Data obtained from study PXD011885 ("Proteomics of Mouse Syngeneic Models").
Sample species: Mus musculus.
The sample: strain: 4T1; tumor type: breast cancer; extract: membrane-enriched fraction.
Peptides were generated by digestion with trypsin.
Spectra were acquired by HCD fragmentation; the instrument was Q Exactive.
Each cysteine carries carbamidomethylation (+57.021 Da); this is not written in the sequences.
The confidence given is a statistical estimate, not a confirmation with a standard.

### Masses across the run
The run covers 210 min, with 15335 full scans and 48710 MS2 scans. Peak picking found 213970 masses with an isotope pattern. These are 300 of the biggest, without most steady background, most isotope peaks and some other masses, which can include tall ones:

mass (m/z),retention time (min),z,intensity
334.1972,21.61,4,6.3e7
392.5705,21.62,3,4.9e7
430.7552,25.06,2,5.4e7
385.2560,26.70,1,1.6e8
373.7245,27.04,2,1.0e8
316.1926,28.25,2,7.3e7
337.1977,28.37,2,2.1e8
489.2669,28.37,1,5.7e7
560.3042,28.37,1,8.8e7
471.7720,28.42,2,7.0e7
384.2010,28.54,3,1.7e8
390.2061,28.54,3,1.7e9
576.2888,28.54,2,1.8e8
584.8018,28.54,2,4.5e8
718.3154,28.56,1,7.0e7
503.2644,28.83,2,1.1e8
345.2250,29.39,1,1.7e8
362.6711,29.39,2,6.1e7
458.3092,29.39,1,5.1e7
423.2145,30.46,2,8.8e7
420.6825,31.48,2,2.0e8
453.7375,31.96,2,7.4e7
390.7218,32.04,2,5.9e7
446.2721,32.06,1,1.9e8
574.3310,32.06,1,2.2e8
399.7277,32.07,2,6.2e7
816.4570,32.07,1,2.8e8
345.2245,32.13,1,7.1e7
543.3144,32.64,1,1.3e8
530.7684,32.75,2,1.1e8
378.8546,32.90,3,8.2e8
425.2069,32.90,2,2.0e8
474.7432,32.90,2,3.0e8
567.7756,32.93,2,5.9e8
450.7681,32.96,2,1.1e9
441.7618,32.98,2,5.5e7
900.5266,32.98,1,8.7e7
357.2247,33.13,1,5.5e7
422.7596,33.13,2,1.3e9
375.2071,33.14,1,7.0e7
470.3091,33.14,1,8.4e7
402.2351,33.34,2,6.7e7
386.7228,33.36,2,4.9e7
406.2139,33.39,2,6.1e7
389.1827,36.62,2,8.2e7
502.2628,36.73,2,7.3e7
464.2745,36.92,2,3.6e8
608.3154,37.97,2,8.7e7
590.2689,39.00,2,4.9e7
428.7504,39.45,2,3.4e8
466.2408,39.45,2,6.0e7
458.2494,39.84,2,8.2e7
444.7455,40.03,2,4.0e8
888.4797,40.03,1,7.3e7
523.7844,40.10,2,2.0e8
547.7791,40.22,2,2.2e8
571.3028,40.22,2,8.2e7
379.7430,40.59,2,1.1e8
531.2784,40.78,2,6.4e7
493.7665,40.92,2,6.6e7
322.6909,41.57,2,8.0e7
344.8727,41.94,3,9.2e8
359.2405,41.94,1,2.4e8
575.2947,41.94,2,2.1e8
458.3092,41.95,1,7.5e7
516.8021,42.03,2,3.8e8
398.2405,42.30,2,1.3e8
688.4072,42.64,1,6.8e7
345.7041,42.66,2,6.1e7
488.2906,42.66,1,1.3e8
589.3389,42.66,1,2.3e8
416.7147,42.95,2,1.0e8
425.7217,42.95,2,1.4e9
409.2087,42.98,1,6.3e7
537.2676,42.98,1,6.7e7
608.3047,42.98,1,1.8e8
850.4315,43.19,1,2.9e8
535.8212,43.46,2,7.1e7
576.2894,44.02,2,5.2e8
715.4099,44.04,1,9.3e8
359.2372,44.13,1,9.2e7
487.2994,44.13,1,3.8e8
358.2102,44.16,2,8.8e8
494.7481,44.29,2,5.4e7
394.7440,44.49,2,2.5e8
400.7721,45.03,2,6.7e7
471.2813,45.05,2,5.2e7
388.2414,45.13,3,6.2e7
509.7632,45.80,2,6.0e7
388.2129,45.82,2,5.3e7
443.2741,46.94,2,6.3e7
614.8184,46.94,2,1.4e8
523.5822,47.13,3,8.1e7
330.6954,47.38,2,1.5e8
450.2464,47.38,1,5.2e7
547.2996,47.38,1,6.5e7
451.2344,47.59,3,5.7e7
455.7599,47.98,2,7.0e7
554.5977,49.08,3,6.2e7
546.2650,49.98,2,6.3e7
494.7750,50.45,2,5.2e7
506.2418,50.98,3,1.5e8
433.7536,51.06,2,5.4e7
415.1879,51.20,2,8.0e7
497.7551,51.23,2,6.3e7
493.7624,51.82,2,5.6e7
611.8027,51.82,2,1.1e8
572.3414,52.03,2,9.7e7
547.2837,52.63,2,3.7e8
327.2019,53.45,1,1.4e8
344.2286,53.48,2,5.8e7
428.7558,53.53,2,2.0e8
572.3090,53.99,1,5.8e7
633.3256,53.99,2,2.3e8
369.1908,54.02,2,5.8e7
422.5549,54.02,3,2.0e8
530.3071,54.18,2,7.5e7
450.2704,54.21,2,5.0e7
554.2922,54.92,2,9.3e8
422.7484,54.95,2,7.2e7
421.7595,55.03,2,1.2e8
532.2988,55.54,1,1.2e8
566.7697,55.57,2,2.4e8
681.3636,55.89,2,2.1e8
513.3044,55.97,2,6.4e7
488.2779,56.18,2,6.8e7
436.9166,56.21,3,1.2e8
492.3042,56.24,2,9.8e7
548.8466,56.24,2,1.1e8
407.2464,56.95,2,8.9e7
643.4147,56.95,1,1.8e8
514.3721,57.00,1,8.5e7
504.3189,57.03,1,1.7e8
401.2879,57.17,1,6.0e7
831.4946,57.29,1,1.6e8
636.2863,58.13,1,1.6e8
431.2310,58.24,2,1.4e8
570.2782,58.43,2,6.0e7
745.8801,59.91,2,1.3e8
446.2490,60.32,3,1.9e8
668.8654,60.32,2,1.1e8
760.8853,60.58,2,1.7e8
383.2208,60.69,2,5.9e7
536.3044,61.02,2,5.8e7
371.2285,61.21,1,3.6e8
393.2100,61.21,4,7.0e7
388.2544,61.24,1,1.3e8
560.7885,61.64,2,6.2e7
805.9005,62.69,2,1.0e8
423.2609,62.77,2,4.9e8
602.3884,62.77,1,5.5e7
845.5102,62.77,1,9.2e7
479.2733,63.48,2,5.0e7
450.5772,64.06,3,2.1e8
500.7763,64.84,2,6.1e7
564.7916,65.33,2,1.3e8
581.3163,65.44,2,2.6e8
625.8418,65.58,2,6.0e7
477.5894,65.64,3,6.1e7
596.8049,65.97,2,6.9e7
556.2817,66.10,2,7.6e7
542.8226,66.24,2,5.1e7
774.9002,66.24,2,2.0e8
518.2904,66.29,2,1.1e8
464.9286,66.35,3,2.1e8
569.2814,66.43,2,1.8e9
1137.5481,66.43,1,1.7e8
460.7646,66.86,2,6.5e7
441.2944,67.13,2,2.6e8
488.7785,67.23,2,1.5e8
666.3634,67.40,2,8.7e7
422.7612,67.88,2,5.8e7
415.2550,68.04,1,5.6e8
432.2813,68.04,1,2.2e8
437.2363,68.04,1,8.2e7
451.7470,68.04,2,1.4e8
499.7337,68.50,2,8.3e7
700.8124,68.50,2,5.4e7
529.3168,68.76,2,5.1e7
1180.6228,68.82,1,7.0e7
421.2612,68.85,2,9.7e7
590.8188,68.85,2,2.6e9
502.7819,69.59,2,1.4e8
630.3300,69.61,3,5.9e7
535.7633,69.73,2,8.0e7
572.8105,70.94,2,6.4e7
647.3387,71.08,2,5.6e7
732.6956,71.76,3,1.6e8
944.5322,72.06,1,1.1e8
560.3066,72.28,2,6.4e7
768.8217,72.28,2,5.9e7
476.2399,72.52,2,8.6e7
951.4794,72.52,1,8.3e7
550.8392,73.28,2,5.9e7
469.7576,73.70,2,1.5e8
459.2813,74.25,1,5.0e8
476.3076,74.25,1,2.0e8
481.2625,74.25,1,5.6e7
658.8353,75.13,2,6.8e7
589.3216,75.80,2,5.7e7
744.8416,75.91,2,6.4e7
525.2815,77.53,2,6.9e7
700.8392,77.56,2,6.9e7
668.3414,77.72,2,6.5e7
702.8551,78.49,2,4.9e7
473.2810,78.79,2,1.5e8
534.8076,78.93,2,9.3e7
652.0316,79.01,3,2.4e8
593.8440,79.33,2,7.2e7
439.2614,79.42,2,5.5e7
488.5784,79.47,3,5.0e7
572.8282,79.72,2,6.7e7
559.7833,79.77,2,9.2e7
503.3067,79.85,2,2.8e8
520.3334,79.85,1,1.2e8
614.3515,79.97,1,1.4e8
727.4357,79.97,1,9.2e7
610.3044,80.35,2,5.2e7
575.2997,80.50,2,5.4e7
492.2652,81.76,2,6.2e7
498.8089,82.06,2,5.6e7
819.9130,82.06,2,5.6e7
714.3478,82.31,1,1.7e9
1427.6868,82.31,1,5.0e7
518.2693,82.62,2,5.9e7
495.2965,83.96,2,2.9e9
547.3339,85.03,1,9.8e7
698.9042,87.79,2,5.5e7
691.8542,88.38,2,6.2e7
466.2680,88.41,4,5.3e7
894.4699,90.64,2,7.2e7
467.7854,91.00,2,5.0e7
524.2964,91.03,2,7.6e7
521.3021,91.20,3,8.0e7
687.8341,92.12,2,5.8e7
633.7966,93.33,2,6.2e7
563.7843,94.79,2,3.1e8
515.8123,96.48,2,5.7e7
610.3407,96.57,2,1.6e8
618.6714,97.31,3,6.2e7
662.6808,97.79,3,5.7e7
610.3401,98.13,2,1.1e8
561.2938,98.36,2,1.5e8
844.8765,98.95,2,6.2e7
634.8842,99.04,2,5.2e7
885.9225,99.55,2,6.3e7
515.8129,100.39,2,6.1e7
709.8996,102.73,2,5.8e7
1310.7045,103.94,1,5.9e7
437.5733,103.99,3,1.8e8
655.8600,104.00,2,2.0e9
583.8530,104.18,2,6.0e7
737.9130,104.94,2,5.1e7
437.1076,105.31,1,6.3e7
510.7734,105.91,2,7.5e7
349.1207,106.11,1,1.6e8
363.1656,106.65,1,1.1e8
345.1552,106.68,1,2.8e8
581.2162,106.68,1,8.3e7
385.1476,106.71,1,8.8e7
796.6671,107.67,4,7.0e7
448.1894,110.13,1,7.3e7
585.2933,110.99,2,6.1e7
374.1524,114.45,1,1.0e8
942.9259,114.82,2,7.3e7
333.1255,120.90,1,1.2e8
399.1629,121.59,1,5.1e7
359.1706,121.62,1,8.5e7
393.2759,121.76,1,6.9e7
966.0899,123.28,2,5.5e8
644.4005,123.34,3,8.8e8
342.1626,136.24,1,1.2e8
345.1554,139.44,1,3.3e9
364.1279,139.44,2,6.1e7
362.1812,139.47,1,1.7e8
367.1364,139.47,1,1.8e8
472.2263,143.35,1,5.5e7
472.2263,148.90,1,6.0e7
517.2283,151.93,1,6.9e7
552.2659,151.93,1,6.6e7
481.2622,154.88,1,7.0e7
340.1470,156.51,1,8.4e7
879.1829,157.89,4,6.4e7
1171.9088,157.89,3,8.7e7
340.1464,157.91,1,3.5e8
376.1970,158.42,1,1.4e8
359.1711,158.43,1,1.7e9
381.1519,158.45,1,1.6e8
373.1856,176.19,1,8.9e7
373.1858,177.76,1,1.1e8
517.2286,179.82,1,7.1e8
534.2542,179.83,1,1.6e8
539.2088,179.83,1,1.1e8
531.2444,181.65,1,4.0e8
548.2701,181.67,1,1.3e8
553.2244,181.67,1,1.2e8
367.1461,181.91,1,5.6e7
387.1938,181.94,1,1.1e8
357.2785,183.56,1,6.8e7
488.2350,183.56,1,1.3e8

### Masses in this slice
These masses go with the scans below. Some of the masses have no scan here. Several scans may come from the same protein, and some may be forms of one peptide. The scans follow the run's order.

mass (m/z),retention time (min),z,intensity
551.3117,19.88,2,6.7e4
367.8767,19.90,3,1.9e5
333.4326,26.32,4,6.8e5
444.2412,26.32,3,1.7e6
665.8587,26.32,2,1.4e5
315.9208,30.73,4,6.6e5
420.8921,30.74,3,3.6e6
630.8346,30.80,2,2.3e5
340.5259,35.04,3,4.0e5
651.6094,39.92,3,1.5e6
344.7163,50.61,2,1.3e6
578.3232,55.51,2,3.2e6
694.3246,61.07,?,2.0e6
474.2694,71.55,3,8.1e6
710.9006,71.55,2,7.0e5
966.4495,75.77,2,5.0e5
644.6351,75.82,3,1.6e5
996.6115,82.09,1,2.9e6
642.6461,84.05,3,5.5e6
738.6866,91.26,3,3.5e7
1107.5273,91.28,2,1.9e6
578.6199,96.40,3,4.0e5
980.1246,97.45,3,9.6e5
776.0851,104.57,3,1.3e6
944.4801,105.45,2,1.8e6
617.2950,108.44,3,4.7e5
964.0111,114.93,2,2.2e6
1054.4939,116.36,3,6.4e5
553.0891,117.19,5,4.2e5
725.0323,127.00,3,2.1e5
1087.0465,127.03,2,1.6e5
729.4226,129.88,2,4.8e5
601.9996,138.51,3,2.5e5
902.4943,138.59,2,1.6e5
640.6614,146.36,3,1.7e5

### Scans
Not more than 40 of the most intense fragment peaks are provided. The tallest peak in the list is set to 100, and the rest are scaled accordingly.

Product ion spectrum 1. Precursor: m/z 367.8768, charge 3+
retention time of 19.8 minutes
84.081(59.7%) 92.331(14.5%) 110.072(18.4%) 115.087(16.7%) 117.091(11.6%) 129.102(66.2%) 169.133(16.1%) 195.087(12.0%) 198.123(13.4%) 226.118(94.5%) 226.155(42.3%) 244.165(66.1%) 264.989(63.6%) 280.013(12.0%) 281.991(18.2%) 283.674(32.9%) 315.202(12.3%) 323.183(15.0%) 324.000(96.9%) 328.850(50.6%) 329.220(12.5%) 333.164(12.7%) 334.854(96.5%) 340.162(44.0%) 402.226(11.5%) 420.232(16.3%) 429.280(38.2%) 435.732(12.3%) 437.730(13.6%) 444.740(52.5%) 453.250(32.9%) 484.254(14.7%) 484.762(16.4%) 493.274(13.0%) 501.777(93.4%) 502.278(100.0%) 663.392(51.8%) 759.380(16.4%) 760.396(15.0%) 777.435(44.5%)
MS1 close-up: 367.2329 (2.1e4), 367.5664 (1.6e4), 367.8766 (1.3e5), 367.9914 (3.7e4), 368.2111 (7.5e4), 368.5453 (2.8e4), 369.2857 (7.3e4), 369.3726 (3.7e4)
Hits: {"VPQNPHGKPK": "99%"}
From: Nucleolin (Ncl, P09405)
Peak assignments:
- 244.165: y2
- 429.280: y4
- 283.674: y5++
- 663.392: y6
- 777.435: y7
- 453.250: y8++
- 501.777: y9++
- 334.854: y9+++
- 129.102: y1-H2O
- 226.155: y2-H2O
- 444.740: y8-NH3++
- 169.133: a2
- 323.183: int. HGK
- 340.162: int. PQN
- 420.232: int. PHGK
- 84.081: K-NH3 immonium
- 110.072: H immonium
- 502.278: y9++ 13C

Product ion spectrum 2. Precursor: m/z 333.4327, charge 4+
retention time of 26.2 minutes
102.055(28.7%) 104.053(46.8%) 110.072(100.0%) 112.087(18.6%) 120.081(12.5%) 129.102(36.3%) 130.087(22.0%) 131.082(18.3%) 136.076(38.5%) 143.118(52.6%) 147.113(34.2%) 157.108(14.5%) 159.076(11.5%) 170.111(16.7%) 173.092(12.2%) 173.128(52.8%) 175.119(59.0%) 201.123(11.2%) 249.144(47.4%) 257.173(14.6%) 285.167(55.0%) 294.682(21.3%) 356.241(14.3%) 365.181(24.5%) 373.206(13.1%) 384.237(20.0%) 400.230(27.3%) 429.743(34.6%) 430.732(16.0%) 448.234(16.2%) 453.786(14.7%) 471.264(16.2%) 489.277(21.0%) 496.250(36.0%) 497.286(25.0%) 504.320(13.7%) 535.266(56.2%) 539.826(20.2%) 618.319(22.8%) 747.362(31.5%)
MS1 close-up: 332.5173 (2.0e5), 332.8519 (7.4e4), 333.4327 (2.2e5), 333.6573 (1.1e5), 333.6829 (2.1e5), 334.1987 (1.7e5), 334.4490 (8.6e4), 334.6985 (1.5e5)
Hits: {"RQVSIEEGERK": "99%"}
From: Ras-related protein Rab-6A (Rab6a, P35279)
Peak assignments:
- 147.113: y1
- 489.277: y4
- 618.319: y5
- 747.362: y6
- 430.732: y7++
- 285.167: b2
- 384.237: b3
- 471.264: b4
- 129.102: y1-H2O
- 130.087: y1-NH3
- 365.181: y6-H2O++
- 257.173: a2
- 356.241: a3
- 102.055: E immonium
- 112.087: R-NH3 immonium

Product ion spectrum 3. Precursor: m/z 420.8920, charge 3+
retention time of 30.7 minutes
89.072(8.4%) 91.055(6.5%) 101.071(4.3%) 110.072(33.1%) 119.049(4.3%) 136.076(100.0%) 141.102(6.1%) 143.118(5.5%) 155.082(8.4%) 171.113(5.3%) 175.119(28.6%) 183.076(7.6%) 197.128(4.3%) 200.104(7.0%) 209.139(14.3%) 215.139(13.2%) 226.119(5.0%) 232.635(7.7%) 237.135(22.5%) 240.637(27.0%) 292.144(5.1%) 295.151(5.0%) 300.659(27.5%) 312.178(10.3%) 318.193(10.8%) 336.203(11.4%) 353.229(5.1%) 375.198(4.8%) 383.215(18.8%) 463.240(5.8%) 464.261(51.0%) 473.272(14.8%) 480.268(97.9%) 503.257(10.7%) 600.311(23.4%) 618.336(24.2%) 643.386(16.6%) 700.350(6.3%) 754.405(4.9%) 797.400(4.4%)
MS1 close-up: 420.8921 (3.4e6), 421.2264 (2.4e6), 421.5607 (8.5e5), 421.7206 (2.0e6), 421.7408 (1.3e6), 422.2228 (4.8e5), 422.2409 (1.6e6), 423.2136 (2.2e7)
Hits: {"HVVQPGYPAHR": "99%"}
From: Dephospho-CoA kinase domain-containing protein (Dcakd, Q8BHC4)
Peak assignments:
- 175.119: y1
- 312.178: y2
- 383.215: y3
- 480.268: y4
- 240.637: y4++
- 700.350: y6
- 797.400: y7
- 463.240: y8++
- 237.135: b2
- 336.203: b3
- 464.261: b4
- 232.635: b4++
- 618.336: b6
- 295.151: y2-NH3
- 318.193: b3-H2O
- 209.139: a2
- 155.082: int. PG
- 226.119: int. QP
- 101.071: Q immonium
- 110.072: H immonium
- 136.076: Y immonium

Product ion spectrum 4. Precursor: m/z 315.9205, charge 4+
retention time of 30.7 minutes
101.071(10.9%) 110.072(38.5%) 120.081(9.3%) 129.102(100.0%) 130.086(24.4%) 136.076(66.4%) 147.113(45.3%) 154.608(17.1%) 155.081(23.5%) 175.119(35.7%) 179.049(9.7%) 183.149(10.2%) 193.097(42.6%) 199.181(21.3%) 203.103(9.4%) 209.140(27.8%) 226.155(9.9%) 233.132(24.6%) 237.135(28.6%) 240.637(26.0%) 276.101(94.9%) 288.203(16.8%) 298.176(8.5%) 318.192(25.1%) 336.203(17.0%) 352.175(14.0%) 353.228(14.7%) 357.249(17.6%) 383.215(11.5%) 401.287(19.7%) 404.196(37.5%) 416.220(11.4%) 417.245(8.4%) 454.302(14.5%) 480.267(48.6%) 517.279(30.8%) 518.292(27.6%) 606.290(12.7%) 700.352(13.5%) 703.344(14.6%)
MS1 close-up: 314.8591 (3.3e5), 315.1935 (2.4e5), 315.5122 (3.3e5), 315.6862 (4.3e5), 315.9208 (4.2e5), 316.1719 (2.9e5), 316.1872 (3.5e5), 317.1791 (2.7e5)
Same neutral mass as scan 3, at another charge and at about the same time. Recurring here: that scan's b2, b3, y1, y3, y4, y4++ and y6.
Hits: {"HVVQPGYPAHR": "99%"}
From: Dephospho-CoA kinase domain-containing protein (Dcakd, Q8BHC4)
Peak assignments:
- 175.119: y1
- 383.215: y3
- 480.267: y4
- 240.637: y4++
- 700.352: y6
- 237.135: b2
- 336.203: b3
- 318.192: b3-H2O
- 209.140: a2
- 101.071: Q immonium
- 110.072: H immonium
- 136.076: Y immonium

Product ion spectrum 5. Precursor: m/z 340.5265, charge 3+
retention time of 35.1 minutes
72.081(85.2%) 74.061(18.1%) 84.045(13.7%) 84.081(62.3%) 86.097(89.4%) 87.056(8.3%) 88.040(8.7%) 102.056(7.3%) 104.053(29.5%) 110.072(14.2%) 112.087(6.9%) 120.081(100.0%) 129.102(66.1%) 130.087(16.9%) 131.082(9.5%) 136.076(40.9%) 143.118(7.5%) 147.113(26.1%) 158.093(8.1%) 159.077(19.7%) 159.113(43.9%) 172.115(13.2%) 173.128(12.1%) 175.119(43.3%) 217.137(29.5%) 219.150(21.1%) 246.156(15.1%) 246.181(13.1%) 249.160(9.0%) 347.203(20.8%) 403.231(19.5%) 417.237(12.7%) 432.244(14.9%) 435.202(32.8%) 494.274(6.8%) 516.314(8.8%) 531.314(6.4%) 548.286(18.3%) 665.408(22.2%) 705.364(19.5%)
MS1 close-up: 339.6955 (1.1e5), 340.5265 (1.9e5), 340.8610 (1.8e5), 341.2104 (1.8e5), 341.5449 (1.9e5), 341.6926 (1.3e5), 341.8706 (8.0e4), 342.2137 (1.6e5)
Hits: {"SVKPNFTAR": "99%"}
From: Nucleolar protein 11 (Nol11, Q8BJW5)
Peak assignments:
- 175.119: y1
- 246.156: y2
- 347.203: y3
- 494.274: y4
- 705.364: y6
- 417.237: y7++
- 158.093: y1-NH3
- 159.113: a2
- 72.081: V immonium
- 74.061: T immonium
- 84.081: K-NH3 immonium
- 87.056: N immonium
- 112.087: R-NH3 immonium
- 120.081: F immonium

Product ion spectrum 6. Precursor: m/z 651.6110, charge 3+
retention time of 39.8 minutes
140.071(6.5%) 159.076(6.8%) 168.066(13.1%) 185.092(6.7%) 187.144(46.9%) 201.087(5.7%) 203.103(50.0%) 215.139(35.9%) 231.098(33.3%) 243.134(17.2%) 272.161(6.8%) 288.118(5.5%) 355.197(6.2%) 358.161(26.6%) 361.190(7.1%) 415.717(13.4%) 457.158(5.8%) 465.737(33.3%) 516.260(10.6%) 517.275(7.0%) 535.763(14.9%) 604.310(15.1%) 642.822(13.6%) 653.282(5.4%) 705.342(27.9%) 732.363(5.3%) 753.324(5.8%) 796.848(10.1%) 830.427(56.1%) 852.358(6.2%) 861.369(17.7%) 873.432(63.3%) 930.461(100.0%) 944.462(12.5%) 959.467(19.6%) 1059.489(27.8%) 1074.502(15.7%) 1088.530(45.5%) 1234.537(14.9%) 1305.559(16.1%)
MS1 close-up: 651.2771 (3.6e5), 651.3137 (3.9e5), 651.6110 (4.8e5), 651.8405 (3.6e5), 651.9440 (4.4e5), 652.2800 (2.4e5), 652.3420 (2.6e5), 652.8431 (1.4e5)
Hits: {"TEEEEEEELEETAQEK selected as M+1": "40%"}
From: U3 small nucleolar RNA-interacting protein 2 (Rrp9, Q91WM3), if the peptide is right
Peak assignments:
- 705.342: y6
- 796.848: y13++
- 861.369: y14++
- 231.098: b2
- 1059.489: y9-NH3
- 852.358: y14-H2O++
- 203.103: a2

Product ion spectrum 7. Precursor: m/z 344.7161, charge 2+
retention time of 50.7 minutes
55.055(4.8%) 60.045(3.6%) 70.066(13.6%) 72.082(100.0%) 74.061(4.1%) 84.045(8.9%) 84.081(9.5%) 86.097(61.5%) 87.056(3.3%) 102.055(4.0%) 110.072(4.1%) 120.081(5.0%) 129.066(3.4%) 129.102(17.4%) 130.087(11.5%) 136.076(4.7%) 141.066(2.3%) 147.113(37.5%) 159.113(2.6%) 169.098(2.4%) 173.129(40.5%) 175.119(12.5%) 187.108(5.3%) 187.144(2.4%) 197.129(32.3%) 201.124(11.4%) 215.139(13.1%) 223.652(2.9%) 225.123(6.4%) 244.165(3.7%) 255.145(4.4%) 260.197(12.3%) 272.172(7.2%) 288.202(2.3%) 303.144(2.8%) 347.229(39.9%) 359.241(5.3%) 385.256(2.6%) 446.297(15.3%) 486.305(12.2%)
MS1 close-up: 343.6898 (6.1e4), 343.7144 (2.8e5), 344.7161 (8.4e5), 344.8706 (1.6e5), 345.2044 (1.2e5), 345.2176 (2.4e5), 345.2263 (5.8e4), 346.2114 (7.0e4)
Hits: none found

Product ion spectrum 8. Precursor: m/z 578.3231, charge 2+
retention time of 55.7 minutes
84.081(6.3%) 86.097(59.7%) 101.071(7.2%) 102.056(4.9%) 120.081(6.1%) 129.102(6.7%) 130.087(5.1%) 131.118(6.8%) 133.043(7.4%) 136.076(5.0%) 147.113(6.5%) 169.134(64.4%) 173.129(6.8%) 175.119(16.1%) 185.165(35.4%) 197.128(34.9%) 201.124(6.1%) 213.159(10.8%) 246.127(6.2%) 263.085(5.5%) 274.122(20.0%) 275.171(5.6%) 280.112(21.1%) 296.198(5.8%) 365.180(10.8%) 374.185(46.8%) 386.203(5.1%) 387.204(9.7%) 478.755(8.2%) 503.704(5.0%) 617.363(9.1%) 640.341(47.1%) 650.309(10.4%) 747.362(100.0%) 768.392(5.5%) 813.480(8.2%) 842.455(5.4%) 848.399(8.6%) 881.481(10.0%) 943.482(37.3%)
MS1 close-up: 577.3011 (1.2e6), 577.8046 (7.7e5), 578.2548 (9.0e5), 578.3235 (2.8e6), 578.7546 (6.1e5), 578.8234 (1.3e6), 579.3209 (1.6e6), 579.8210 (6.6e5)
Hits: {"VIPVPGTTSER": "90%"}
From: Mitochondrial inner membrane m-AAA protease component AFG3L1 (Afg3l1, Q920A7)
Peak assignments:
- 175.119: y1
- 650.309: y6
- 747.362: y7
- 374.185: y7++
- 943.482: y9
- 213.159: b2
- 365.180: y7-H2O++
- 185.165: a2
- 169.134: int. PV-CO
- 197.128: int. PV
- 86.097: L/I immonium
- 102.056: E immonium

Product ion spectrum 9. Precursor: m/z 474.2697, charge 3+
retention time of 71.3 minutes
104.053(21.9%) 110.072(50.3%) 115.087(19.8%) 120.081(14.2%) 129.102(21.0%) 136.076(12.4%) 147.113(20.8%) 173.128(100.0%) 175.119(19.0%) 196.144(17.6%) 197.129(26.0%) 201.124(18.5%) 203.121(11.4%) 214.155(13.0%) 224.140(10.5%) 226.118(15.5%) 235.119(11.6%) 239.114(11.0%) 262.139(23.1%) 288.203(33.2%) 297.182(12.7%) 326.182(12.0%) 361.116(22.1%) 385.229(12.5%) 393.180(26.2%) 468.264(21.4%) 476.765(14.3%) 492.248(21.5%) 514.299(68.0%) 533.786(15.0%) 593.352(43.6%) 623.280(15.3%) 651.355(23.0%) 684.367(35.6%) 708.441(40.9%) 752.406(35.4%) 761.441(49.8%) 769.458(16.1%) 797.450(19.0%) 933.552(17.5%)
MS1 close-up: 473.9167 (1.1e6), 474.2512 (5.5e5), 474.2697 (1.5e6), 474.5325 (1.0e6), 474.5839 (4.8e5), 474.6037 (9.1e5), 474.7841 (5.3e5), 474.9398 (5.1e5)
Hits: {"QLLNSITHPEIR": "99%"}
From: Dephospho-CoA kinase domain-containing protein (Dcakd, Q8BHC4)
Peak assignments:
- 175.119: y1
- 288.203: y2
- 514.299: y4
- 651.355: y5
- 326.182: y5++
- 752.406: y6
- 476.765: y8++
- 533.786: y9++
- 224.140: b2-H2O
- 214.155: a2
- 468.264: p-H2O+++
- 110.072: H immonium
Probably co-isolated: LIRDEGLMVMDK, 3+, precursor 473.92. Ions: y1 147.113, y2 262.139, y3 393.180, y4 492.248, b6 684.367, b7 797.450

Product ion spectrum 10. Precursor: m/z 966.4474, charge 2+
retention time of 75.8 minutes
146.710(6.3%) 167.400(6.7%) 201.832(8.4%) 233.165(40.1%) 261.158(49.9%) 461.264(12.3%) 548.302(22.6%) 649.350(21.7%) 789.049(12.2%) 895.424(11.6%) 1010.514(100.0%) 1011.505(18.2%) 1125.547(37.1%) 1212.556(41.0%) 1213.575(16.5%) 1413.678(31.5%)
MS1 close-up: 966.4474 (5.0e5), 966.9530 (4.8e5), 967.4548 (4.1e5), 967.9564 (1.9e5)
Hits: {"FLEENSSDPTYTSSLGGK": "90%"}
From: Ephrin type-B receptor 4 (Ephb4, P54761)
Peak assignments:
- 461.264: y5
- 548.302: y6
- 649.350: y7
- 1010.514: y10
- 1125.547: y11
- 1212.556: y12
- 261.158: b2
- 233.165: a2

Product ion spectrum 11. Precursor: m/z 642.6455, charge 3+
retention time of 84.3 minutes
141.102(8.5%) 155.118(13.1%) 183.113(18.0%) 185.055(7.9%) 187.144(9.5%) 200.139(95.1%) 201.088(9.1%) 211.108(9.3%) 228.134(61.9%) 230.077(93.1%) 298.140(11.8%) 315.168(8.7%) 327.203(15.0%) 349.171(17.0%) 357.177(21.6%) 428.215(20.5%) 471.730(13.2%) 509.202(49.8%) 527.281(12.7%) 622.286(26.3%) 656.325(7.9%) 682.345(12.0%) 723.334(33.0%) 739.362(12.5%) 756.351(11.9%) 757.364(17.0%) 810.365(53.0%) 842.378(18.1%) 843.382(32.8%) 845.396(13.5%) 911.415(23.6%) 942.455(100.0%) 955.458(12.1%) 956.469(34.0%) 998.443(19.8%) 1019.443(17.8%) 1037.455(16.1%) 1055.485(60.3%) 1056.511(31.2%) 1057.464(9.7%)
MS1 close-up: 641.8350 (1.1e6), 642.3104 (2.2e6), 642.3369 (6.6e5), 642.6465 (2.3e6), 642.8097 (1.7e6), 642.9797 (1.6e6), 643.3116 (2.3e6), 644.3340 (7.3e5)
Hits: none found

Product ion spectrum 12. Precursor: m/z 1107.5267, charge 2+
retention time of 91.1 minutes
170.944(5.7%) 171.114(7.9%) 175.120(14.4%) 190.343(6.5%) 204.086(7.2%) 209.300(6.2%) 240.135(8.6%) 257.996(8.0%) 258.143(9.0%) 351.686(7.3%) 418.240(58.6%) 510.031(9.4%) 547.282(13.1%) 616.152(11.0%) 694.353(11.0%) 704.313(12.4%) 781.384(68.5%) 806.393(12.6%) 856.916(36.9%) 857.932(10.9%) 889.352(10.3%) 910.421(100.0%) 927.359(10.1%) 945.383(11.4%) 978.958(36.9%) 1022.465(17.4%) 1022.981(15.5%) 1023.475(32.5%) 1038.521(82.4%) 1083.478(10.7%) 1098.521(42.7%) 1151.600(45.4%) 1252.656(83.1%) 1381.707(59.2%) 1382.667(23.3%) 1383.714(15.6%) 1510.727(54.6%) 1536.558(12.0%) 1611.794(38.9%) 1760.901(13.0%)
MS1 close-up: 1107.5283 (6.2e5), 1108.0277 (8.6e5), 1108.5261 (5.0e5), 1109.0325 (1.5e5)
Hits: {"GLSEDTTEETLKESFEGSVR": "99%"}
From: Nucleolin (Ncl, P09405)
Peak assignments:
- 175.120: y1
- 418.240: y4
- 547.282: y5
- 694.353: y6
- 781.384: y7
- 910.421: y8
- 1038.521: y9
- 1151.600: y10
- 1252.656: y11
- 1381.707: y12
- 1510.727: y13
- 1611.794: y14
- 806.393: y14++
- 856.916: y15++
- 978.958: y17++
- 1022.465: y18++
- 171.114: b2
- 258.143: b3
- 704.313: b7
- 240.135: b3-H2O
- 1098.521: p-H2O++

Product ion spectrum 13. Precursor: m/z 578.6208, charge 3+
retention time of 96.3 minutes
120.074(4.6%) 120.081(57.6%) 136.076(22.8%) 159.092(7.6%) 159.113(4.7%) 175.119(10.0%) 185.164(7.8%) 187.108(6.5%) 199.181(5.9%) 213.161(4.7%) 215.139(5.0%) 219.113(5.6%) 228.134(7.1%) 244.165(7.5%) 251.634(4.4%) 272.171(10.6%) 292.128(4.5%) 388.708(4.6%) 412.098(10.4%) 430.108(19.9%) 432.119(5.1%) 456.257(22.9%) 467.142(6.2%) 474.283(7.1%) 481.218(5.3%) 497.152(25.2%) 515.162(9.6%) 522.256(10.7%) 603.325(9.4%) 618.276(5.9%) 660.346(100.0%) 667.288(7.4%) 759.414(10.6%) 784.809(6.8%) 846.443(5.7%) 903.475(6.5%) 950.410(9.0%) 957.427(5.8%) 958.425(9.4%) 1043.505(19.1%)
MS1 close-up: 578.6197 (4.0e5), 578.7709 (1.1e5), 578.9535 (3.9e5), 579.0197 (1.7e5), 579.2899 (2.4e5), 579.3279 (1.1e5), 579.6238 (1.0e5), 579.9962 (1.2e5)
Hits: {"QPHYSAFGSVGEWLR": "99%"}
From: Ephrin type-B receptor 4 (Ephb4, P54761)
Peak assignments:
- 175.119: y1
- 474.283: y3
- 603.325: y4
- 660.346: y5
- 759.414: y6
- 846.443: y7
- 903.475: y8
- 667.288: b6-NH3
- 957.427: b9-H2O
- 159.113: int. SV-CO
- 187.108: int. SV
- 219.113: int. AF
- 292.128: int. FGS
- 120.081: F immonium
- 136.076: Y immonium
- 159.092: W immonium

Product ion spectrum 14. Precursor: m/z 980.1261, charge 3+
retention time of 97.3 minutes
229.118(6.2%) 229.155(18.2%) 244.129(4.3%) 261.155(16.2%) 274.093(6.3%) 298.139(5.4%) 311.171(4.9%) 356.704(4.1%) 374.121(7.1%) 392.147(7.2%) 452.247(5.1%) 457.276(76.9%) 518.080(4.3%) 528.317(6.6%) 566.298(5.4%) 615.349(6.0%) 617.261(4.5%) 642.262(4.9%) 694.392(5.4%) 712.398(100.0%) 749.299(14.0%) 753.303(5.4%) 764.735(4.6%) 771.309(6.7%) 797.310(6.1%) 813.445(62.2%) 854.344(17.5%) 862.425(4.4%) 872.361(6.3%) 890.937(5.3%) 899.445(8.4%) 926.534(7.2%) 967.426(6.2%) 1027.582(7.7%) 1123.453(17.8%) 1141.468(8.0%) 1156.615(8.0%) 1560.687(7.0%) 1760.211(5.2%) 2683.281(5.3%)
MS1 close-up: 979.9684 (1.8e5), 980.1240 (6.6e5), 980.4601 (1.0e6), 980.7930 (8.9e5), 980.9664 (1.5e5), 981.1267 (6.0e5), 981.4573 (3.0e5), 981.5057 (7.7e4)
Hits: {"VEFDEEFSGTPAEGTGEETLTPSAPVNK": "90%"}
From: DNA topoisomerase 2-beta (Top2b, Q64511)
Peak assignments:
- 261.155: y2
- 457.276: y4
- 528.317: y5
- 615.349: y6
- 712.398: y7
- 356.704: y7++
- 813.445: y8
- 926.534: y9
- 1027.582: y10
- 1156.615: y11
- 899.445: y18++
- 229.118: b2
- 749.299: b6
- 1141.468: b10
- 244.129: y2-NH3
- 694.392: y7-H2O
- 890.937: y18-NH3++
- 1123.453: b10-H2O
- 298.139: int. PAE
- 311.171: int. PVN
- 374.121: int. DEE
- 392.147: int. EFD
- 452.247: int. PSAPV

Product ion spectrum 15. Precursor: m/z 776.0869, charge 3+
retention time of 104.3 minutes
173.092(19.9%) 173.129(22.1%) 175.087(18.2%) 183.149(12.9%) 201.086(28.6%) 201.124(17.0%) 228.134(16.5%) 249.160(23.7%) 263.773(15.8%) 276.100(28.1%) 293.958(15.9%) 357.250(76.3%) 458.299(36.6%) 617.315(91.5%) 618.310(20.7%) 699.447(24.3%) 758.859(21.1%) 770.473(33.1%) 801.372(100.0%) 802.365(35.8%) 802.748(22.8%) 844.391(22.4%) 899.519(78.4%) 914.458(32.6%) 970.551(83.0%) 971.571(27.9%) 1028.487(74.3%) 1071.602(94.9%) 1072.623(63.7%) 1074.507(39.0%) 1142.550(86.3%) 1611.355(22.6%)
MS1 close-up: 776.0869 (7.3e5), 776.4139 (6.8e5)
Hits: {"ADRDITEINNLTAEAIQTPLK": "90%"}
From: Borealin (Cdca8, Q8BHX3)
Peak assignments:
- 357.250: y3
- 458.299: y4
- 699.447: y6
- 770.473: y7
- 899.519: y8
- 970.551: y9
- 1071.602: y10
- 801.372: b7
- 914.458: b8
- 1028.487: b9
- 1142.550: b10
- 173.092: int. TA
- 201.086: int. AE
- 228.134: int. IN

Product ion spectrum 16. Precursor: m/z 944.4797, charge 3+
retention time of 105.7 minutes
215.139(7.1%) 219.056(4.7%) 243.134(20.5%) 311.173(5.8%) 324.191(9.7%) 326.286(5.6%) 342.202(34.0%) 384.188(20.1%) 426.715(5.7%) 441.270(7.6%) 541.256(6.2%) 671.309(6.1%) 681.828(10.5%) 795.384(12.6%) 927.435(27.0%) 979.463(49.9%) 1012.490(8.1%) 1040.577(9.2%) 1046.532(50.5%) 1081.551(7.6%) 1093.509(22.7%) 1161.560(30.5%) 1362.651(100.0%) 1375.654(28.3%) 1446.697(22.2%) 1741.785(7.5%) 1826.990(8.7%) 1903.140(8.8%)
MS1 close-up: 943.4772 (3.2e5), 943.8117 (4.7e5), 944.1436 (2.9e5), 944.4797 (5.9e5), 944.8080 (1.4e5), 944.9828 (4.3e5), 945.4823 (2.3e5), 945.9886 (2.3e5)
Hits: {"ELVVPVAGSCVANAVPTANPSPSLYCR selected as M+3": "90%"}
From: Ephrin type-B receptor 4 (Ephb4, P54761)
Peak assignments:
- 795.384: y6
- 979.463: y8
- 1093.509: y9
- 1362.651: y12
- 681.828: y12++
- 243.134: b2
- 342.202: b3
- 441.270: b4
- 324.191: b3-H2O
- 215.139: a2
- 384.188: int. PTAN

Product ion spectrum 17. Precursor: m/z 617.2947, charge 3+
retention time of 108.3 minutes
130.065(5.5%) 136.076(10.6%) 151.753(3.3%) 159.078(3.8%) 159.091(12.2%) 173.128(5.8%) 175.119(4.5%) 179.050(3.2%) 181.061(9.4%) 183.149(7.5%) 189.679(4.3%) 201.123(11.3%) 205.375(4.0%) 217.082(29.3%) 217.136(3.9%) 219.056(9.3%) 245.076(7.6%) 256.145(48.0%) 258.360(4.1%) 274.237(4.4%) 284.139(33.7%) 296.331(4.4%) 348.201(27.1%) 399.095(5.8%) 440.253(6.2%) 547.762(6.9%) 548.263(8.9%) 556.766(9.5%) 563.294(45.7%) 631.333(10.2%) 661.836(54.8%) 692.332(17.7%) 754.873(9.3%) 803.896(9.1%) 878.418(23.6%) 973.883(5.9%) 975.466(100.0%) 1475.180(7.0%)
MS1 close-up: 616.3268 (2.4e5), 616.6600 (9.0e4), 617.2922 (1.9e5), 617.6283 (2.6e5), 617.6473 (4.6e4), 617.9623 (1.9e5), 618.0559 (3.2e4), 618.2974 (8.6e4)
Hits: {"DEPWPLHPWEPGSFR": "99%"}
From: Large ribosomal subunit protein uL3m (Mrpl3, Q99N95)
Peak assignments:
- 175.119: y1
- 563.294: y5
- 692.332: y6
- 878.418: y7
- 975.466: y8
- 556.766: y9++
- 661.836: y11++
- 754.873: y12++
- 245.076: b2
- 547.762: y9-H2O++
- 217.082: a2
- 256.145: int. PW-CO
- 284.139: int. PW
- 348.201: int. PLH
- 631.333: int. PWPLH
- 159.091: W immonium
- 548.263: y9-H2O++ 13C

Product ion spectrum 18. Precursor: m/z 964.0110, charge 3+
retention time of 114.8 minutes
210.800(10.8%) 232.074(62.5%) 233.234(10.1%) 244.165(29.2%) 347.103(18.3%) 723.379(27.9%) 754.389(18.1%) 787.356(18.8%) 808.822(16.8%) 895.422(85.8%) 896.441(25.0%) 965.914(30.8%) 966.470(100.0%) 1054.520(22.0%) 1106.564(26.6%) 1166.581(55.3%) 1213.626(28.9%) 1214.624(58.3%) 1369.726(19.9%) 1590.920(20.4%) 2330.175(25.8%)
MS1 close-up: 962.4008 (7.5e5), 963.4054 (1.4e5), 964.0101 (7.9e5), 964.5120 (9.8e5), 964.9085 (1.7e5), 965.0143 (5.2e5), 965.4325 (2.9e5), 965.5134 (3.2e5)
Hits: no peptide assigned

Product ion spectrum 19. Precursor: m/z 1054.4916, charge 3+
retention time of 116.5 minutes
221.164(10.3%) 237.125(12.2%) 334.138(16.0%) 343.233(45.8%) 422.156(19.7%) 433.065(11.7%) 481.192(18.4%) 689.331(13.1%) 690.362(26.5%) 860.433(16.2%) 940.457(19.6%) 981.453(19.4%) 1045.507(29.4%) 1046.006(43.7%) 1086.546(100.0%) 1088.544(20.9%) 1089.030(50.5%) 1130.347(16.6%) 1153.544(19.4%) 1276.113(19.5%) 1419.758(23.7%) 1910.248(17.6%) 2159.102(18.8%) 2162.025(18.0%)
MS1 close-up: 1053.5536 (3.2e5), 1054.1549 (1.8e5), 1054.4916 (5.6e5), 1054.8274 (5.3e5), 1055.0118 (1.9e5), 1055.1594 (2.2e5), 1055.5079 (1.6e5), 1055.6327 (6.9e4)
Hits: {"STYEEFVEGTGSLEEDTSLPEGLKDWNK selected as M+1": "60%"}
From: Mitochondrial inner membrane m-AAA protease component AFG3L1 (Afg3l1, Q920A7), if the peptide is right
Peak assignments:
- 690.362: y5
- 1086.546: y9
- 1088.544: y20++
- 1276.113: y23++
- 481.192: b4
- 334.138: b3-H2O
- 422.156: int. YEE

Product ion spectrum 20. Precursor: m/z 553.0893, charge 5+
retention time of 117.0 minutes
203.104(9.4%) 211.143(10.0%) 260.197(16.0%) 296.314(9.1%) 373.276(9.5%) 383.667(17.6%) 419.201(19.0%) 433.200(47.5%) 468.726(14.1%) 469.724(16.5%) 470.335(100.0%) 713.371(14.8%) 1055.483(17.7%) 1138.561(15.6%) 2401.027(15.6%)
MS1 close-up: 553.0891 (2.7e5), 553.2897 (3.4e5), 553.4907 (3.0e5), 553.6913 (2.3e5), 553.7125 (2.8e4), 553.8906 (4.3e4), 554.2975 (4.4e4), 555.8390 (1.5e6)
Hits: {"TTVAYHEAGHAVVGWFLEHADPLLK": "60%"}
From: Mitochondrial inner membrane m-AAA protease component AFG3L1 (Afg3l1, Q920A7), if the peptide is right
Peak assignments:
- 260.197: y2
- 373.276: y3
- 470.335: y4
- 713.371: y12++
- 203.104: b2
- 211.143: int. PL

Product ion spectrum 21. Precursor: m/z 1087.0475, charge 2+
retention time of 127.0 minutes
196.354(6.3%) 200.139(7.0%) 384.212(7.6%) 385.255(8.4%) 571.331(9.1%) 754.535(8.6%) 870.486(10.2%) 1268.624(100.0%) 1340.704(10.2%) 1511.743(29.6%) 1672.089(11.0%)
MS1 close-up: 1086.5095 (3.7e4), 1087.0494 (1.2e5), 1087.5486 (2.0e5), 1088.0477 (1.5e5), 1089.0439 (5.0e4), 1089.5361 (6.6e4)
Hits: {"QVFTWSGVPEGDGLEWPIR": "90%"}
From: Palmitoyltransferase ZDHHC6 (Zdhhc6, Q9CPV7)
Peak assignments:
- 385.255: y3
- 571.331: y4
- 870.486: y7
- 1268.624: y11
- 1511.743: y14
- 200.139: a2

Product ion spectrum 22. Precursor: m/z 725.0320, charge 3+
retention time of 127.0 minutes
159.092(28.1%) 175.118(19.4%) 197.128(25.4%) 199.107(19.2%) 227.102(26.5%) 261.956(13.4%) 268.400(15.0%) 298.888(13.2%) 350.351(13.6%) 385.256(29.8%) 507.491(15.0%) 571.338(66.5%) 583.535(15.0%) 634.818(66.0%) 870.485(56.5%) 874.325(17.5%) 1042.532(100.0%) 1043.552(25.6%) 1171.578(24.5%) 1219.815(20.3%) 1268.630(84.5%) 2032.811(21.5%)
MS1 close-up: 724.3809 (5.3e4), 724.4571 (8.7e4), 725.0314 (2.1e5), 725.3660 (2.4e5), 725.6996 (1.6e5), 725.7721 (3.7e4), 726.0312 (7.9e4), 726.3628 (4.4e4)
The same neutral mass as scan 21, at another charge and at about the same time. Shared peaks include scan 21's y3, y4, y7 and y11.
Hits: {"QVFTWSGVPEGDGLEWPIR": "90%"}
From: Palmitoyltransferase ZDHHC6 (Zdhhc6, Q9CPV7)
Peak assignments:
- 175.118: y1
- 385.256: y3
- 571.338: y4
- 870.485: y7
- 1042.532: y9
- 1171.578: y10
- 1268.630: y11
- 634.818: y11++
- 197.128: int. VP
- 199.107: int. PE-CO
- 227.102: int. PE
- 159.092: W immonium

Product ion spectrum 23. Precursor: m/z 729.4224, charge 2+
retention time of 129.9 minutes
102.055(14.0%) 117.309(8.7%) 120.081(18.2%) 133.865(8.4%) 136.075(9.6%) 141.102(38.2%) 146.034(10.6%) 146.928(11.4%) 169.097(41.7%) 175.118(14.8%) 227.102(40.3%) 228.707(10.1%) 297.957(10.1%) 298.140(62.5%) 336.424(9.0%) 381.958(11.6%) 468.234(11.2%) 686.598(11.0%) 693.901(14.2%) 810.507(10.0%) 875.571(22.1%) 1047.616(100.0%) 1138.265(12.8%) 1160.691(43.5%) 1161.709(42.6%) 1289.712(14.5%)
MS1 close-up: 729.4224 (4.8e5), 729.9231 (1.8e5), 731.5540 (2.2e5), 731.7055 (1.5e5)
Hits: {"APELGDTIFIILR": "99%"}
From: Very long chain fatty acid elongase 6 (Elovl6, Q920L5)
Peak assignments:
- 175.118: y1
- 875.571: y7
- 1047.616: y9
- 1160.691: y10
- 693.901: y12++
- 169.097: b2
- 298.140: b3
- 141.102: a2
- 227.102: int. PE
- 102.055: E immonium
- 120.081: F immonium

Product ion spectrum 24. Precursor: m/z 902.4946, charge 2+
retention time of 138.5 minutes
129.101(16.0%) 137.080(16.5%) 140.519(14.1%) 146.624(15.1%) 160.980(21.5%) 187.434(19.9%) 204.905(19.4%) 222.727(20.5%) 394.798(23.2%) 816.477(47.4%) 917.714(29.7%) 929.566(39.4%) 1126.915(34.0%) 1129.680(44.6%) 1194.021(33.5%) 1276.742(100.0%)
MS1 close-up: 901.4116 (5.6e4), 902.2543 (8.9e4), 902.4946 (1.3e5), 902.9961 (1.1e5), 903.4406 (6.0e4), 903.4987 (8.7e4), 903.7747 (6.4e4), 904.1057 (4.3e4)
Hits: {"LNDGQFTVIQLVGMLR": "90%"}
From: Ephrin type-B receptor 4 (Ephb4, P54761) (or a close relative)
Peak assignments:
- 816.477: y7
- 929.566: y8
- 1129.680: y10
- 1276.742: y11

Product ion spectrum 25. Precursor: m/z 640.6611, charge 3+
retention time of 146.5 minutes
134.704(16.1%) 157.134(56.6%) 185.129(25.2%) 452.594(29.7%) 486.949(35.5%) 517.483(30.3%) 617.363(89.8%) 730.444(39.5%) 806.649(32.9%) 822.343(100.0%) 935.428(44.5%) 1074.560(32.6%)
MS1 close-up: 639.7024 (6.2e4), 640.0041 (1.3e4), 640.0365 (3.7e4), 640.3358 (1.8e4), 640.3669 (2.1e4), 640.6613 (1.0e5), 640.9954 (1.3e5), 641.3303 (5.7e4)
Hits: {"AIVDCIISIIEENSESK": "60%"}
From: Coatomer subunit gamma-1 (Copg1, Q9QZE5), if the peptide is right
Peak assignments:
- 822.343: y7
- 935.428: y8
- 185.129: b2
- 157.134: a2

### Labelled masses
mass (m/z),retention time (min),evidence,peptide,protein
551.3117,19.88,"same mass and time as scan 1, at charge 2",VPQNPHGKPK,Ncl
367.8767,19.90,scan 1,VPQNPHGKPK,Ncl
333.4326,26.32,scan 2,RQVSIEEGERK,Rab6a
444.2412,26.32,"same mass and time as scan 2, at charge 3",RQVSIEEGERK,Rab6a
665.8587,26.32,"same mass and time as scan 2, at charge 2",RQVSIEEGERK,Rab6a
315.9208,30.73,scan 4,HVVQPGYPAHR,Dcakd
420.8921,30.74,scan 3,HVVQPGYPAHR,Dcakd
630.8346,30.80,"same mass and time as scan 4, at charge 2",HVVQPGYPAHR,Dcakd
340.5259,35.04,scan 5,SVKPNFTAR,Nol11
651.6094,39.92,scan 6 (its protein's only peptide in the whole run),TEEEEEEELEETAQEK selected as M+1 (only a guess),"Rrp9, if the peptide is right (rests on one peptide)"
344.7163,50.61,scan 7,unknown,-
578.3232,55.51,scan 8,VIPVPGTTSER,Afg3l1
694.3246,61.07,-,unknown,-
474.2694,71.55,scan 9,QLLNSITHPEIR,Dcakd
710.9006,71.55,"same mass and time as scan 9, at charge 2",QLLNSITHPEIR,Dcakd
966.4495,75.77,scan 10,FLEENSSDPTYTSSLGGK,Ephb4
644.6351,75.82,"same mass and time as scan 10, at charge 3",FLEENSSDPTYTSSLGGK,Ephb4
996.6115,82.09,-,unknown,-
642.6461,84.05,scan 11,unknown,-
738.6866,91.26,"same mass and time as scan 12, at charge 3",GLSEDTTEETLKESFEGSVR,Ncl
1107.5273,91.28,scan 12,GLSEDTTEETLKESFEGSVR,Ncl
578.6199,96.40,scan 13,QPHYSAFGSVGEWLR,Ephb4
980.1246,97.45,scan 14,VEFDEEFSGTPAEGTGEETLTPSAPVNK,Top2b
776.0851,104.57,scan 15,ADRDITEINNLTAEAIQTPLK,Cdca8
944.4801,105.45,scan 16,ELVVPVAGSCVANAVPTANPSPSLYCR selected as M+3,Ephb4
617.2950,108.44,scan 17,DEPWPLHPWEPGSFR,Mrpl3
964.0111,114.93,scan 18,unknown,-
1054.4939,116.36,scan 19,STYEEFVEGTGSLEEDTSLPEGLKDWNK selected as M+1 (uncertain),"Afg3l1, if the peptide is right"
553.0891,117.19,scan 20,TTVAYHEAGHAVVGWFLEHADPLLK (uncertain),"Afg3l1, if the peptide is right"
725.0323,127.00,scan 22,QVFTWSGVPEGDGLEWPIR,Zdhhc6
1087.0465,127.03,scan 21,QVFTWSGVPEGDGLEWPIR,Zdhhc6
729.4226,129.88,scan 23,APELGDTIFIILR,Elovl6
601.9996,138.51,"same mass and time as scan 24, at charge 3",LNDGQFTVIQLVGMLR,Ephb4 (or a close relative)
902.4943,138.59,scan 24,LNDGQFTVIQLVGMLR,Ephb4 (or a close relative)
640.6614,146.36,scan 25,AIVDCIISIIEENSESK (uncertain),"Copg1, if the peptide is right"

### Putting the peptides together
- Scans 1 and 12: 2 peptides of Nucleolin (Ncl, P09405). These scans cover residues 515-524 and 575-594 of its 707 residues.
- Scans 3, 4 and 9: 2 peptides of Dephospho-CoA kinase domain-containing protein (Dcakd, Q8BHC4). These scans cover residues 37-47 and 81-92 of its 231 residues.
- Scans 10, 13, 16 and 24: 4 peptides of Ephrin type-B receptor 4 (Ephb4, P54761). These scans cover residues 214-240, 707-722, 764-781 and 903-917 of its 987 residues. 1 of the peptides could also come from a close relative.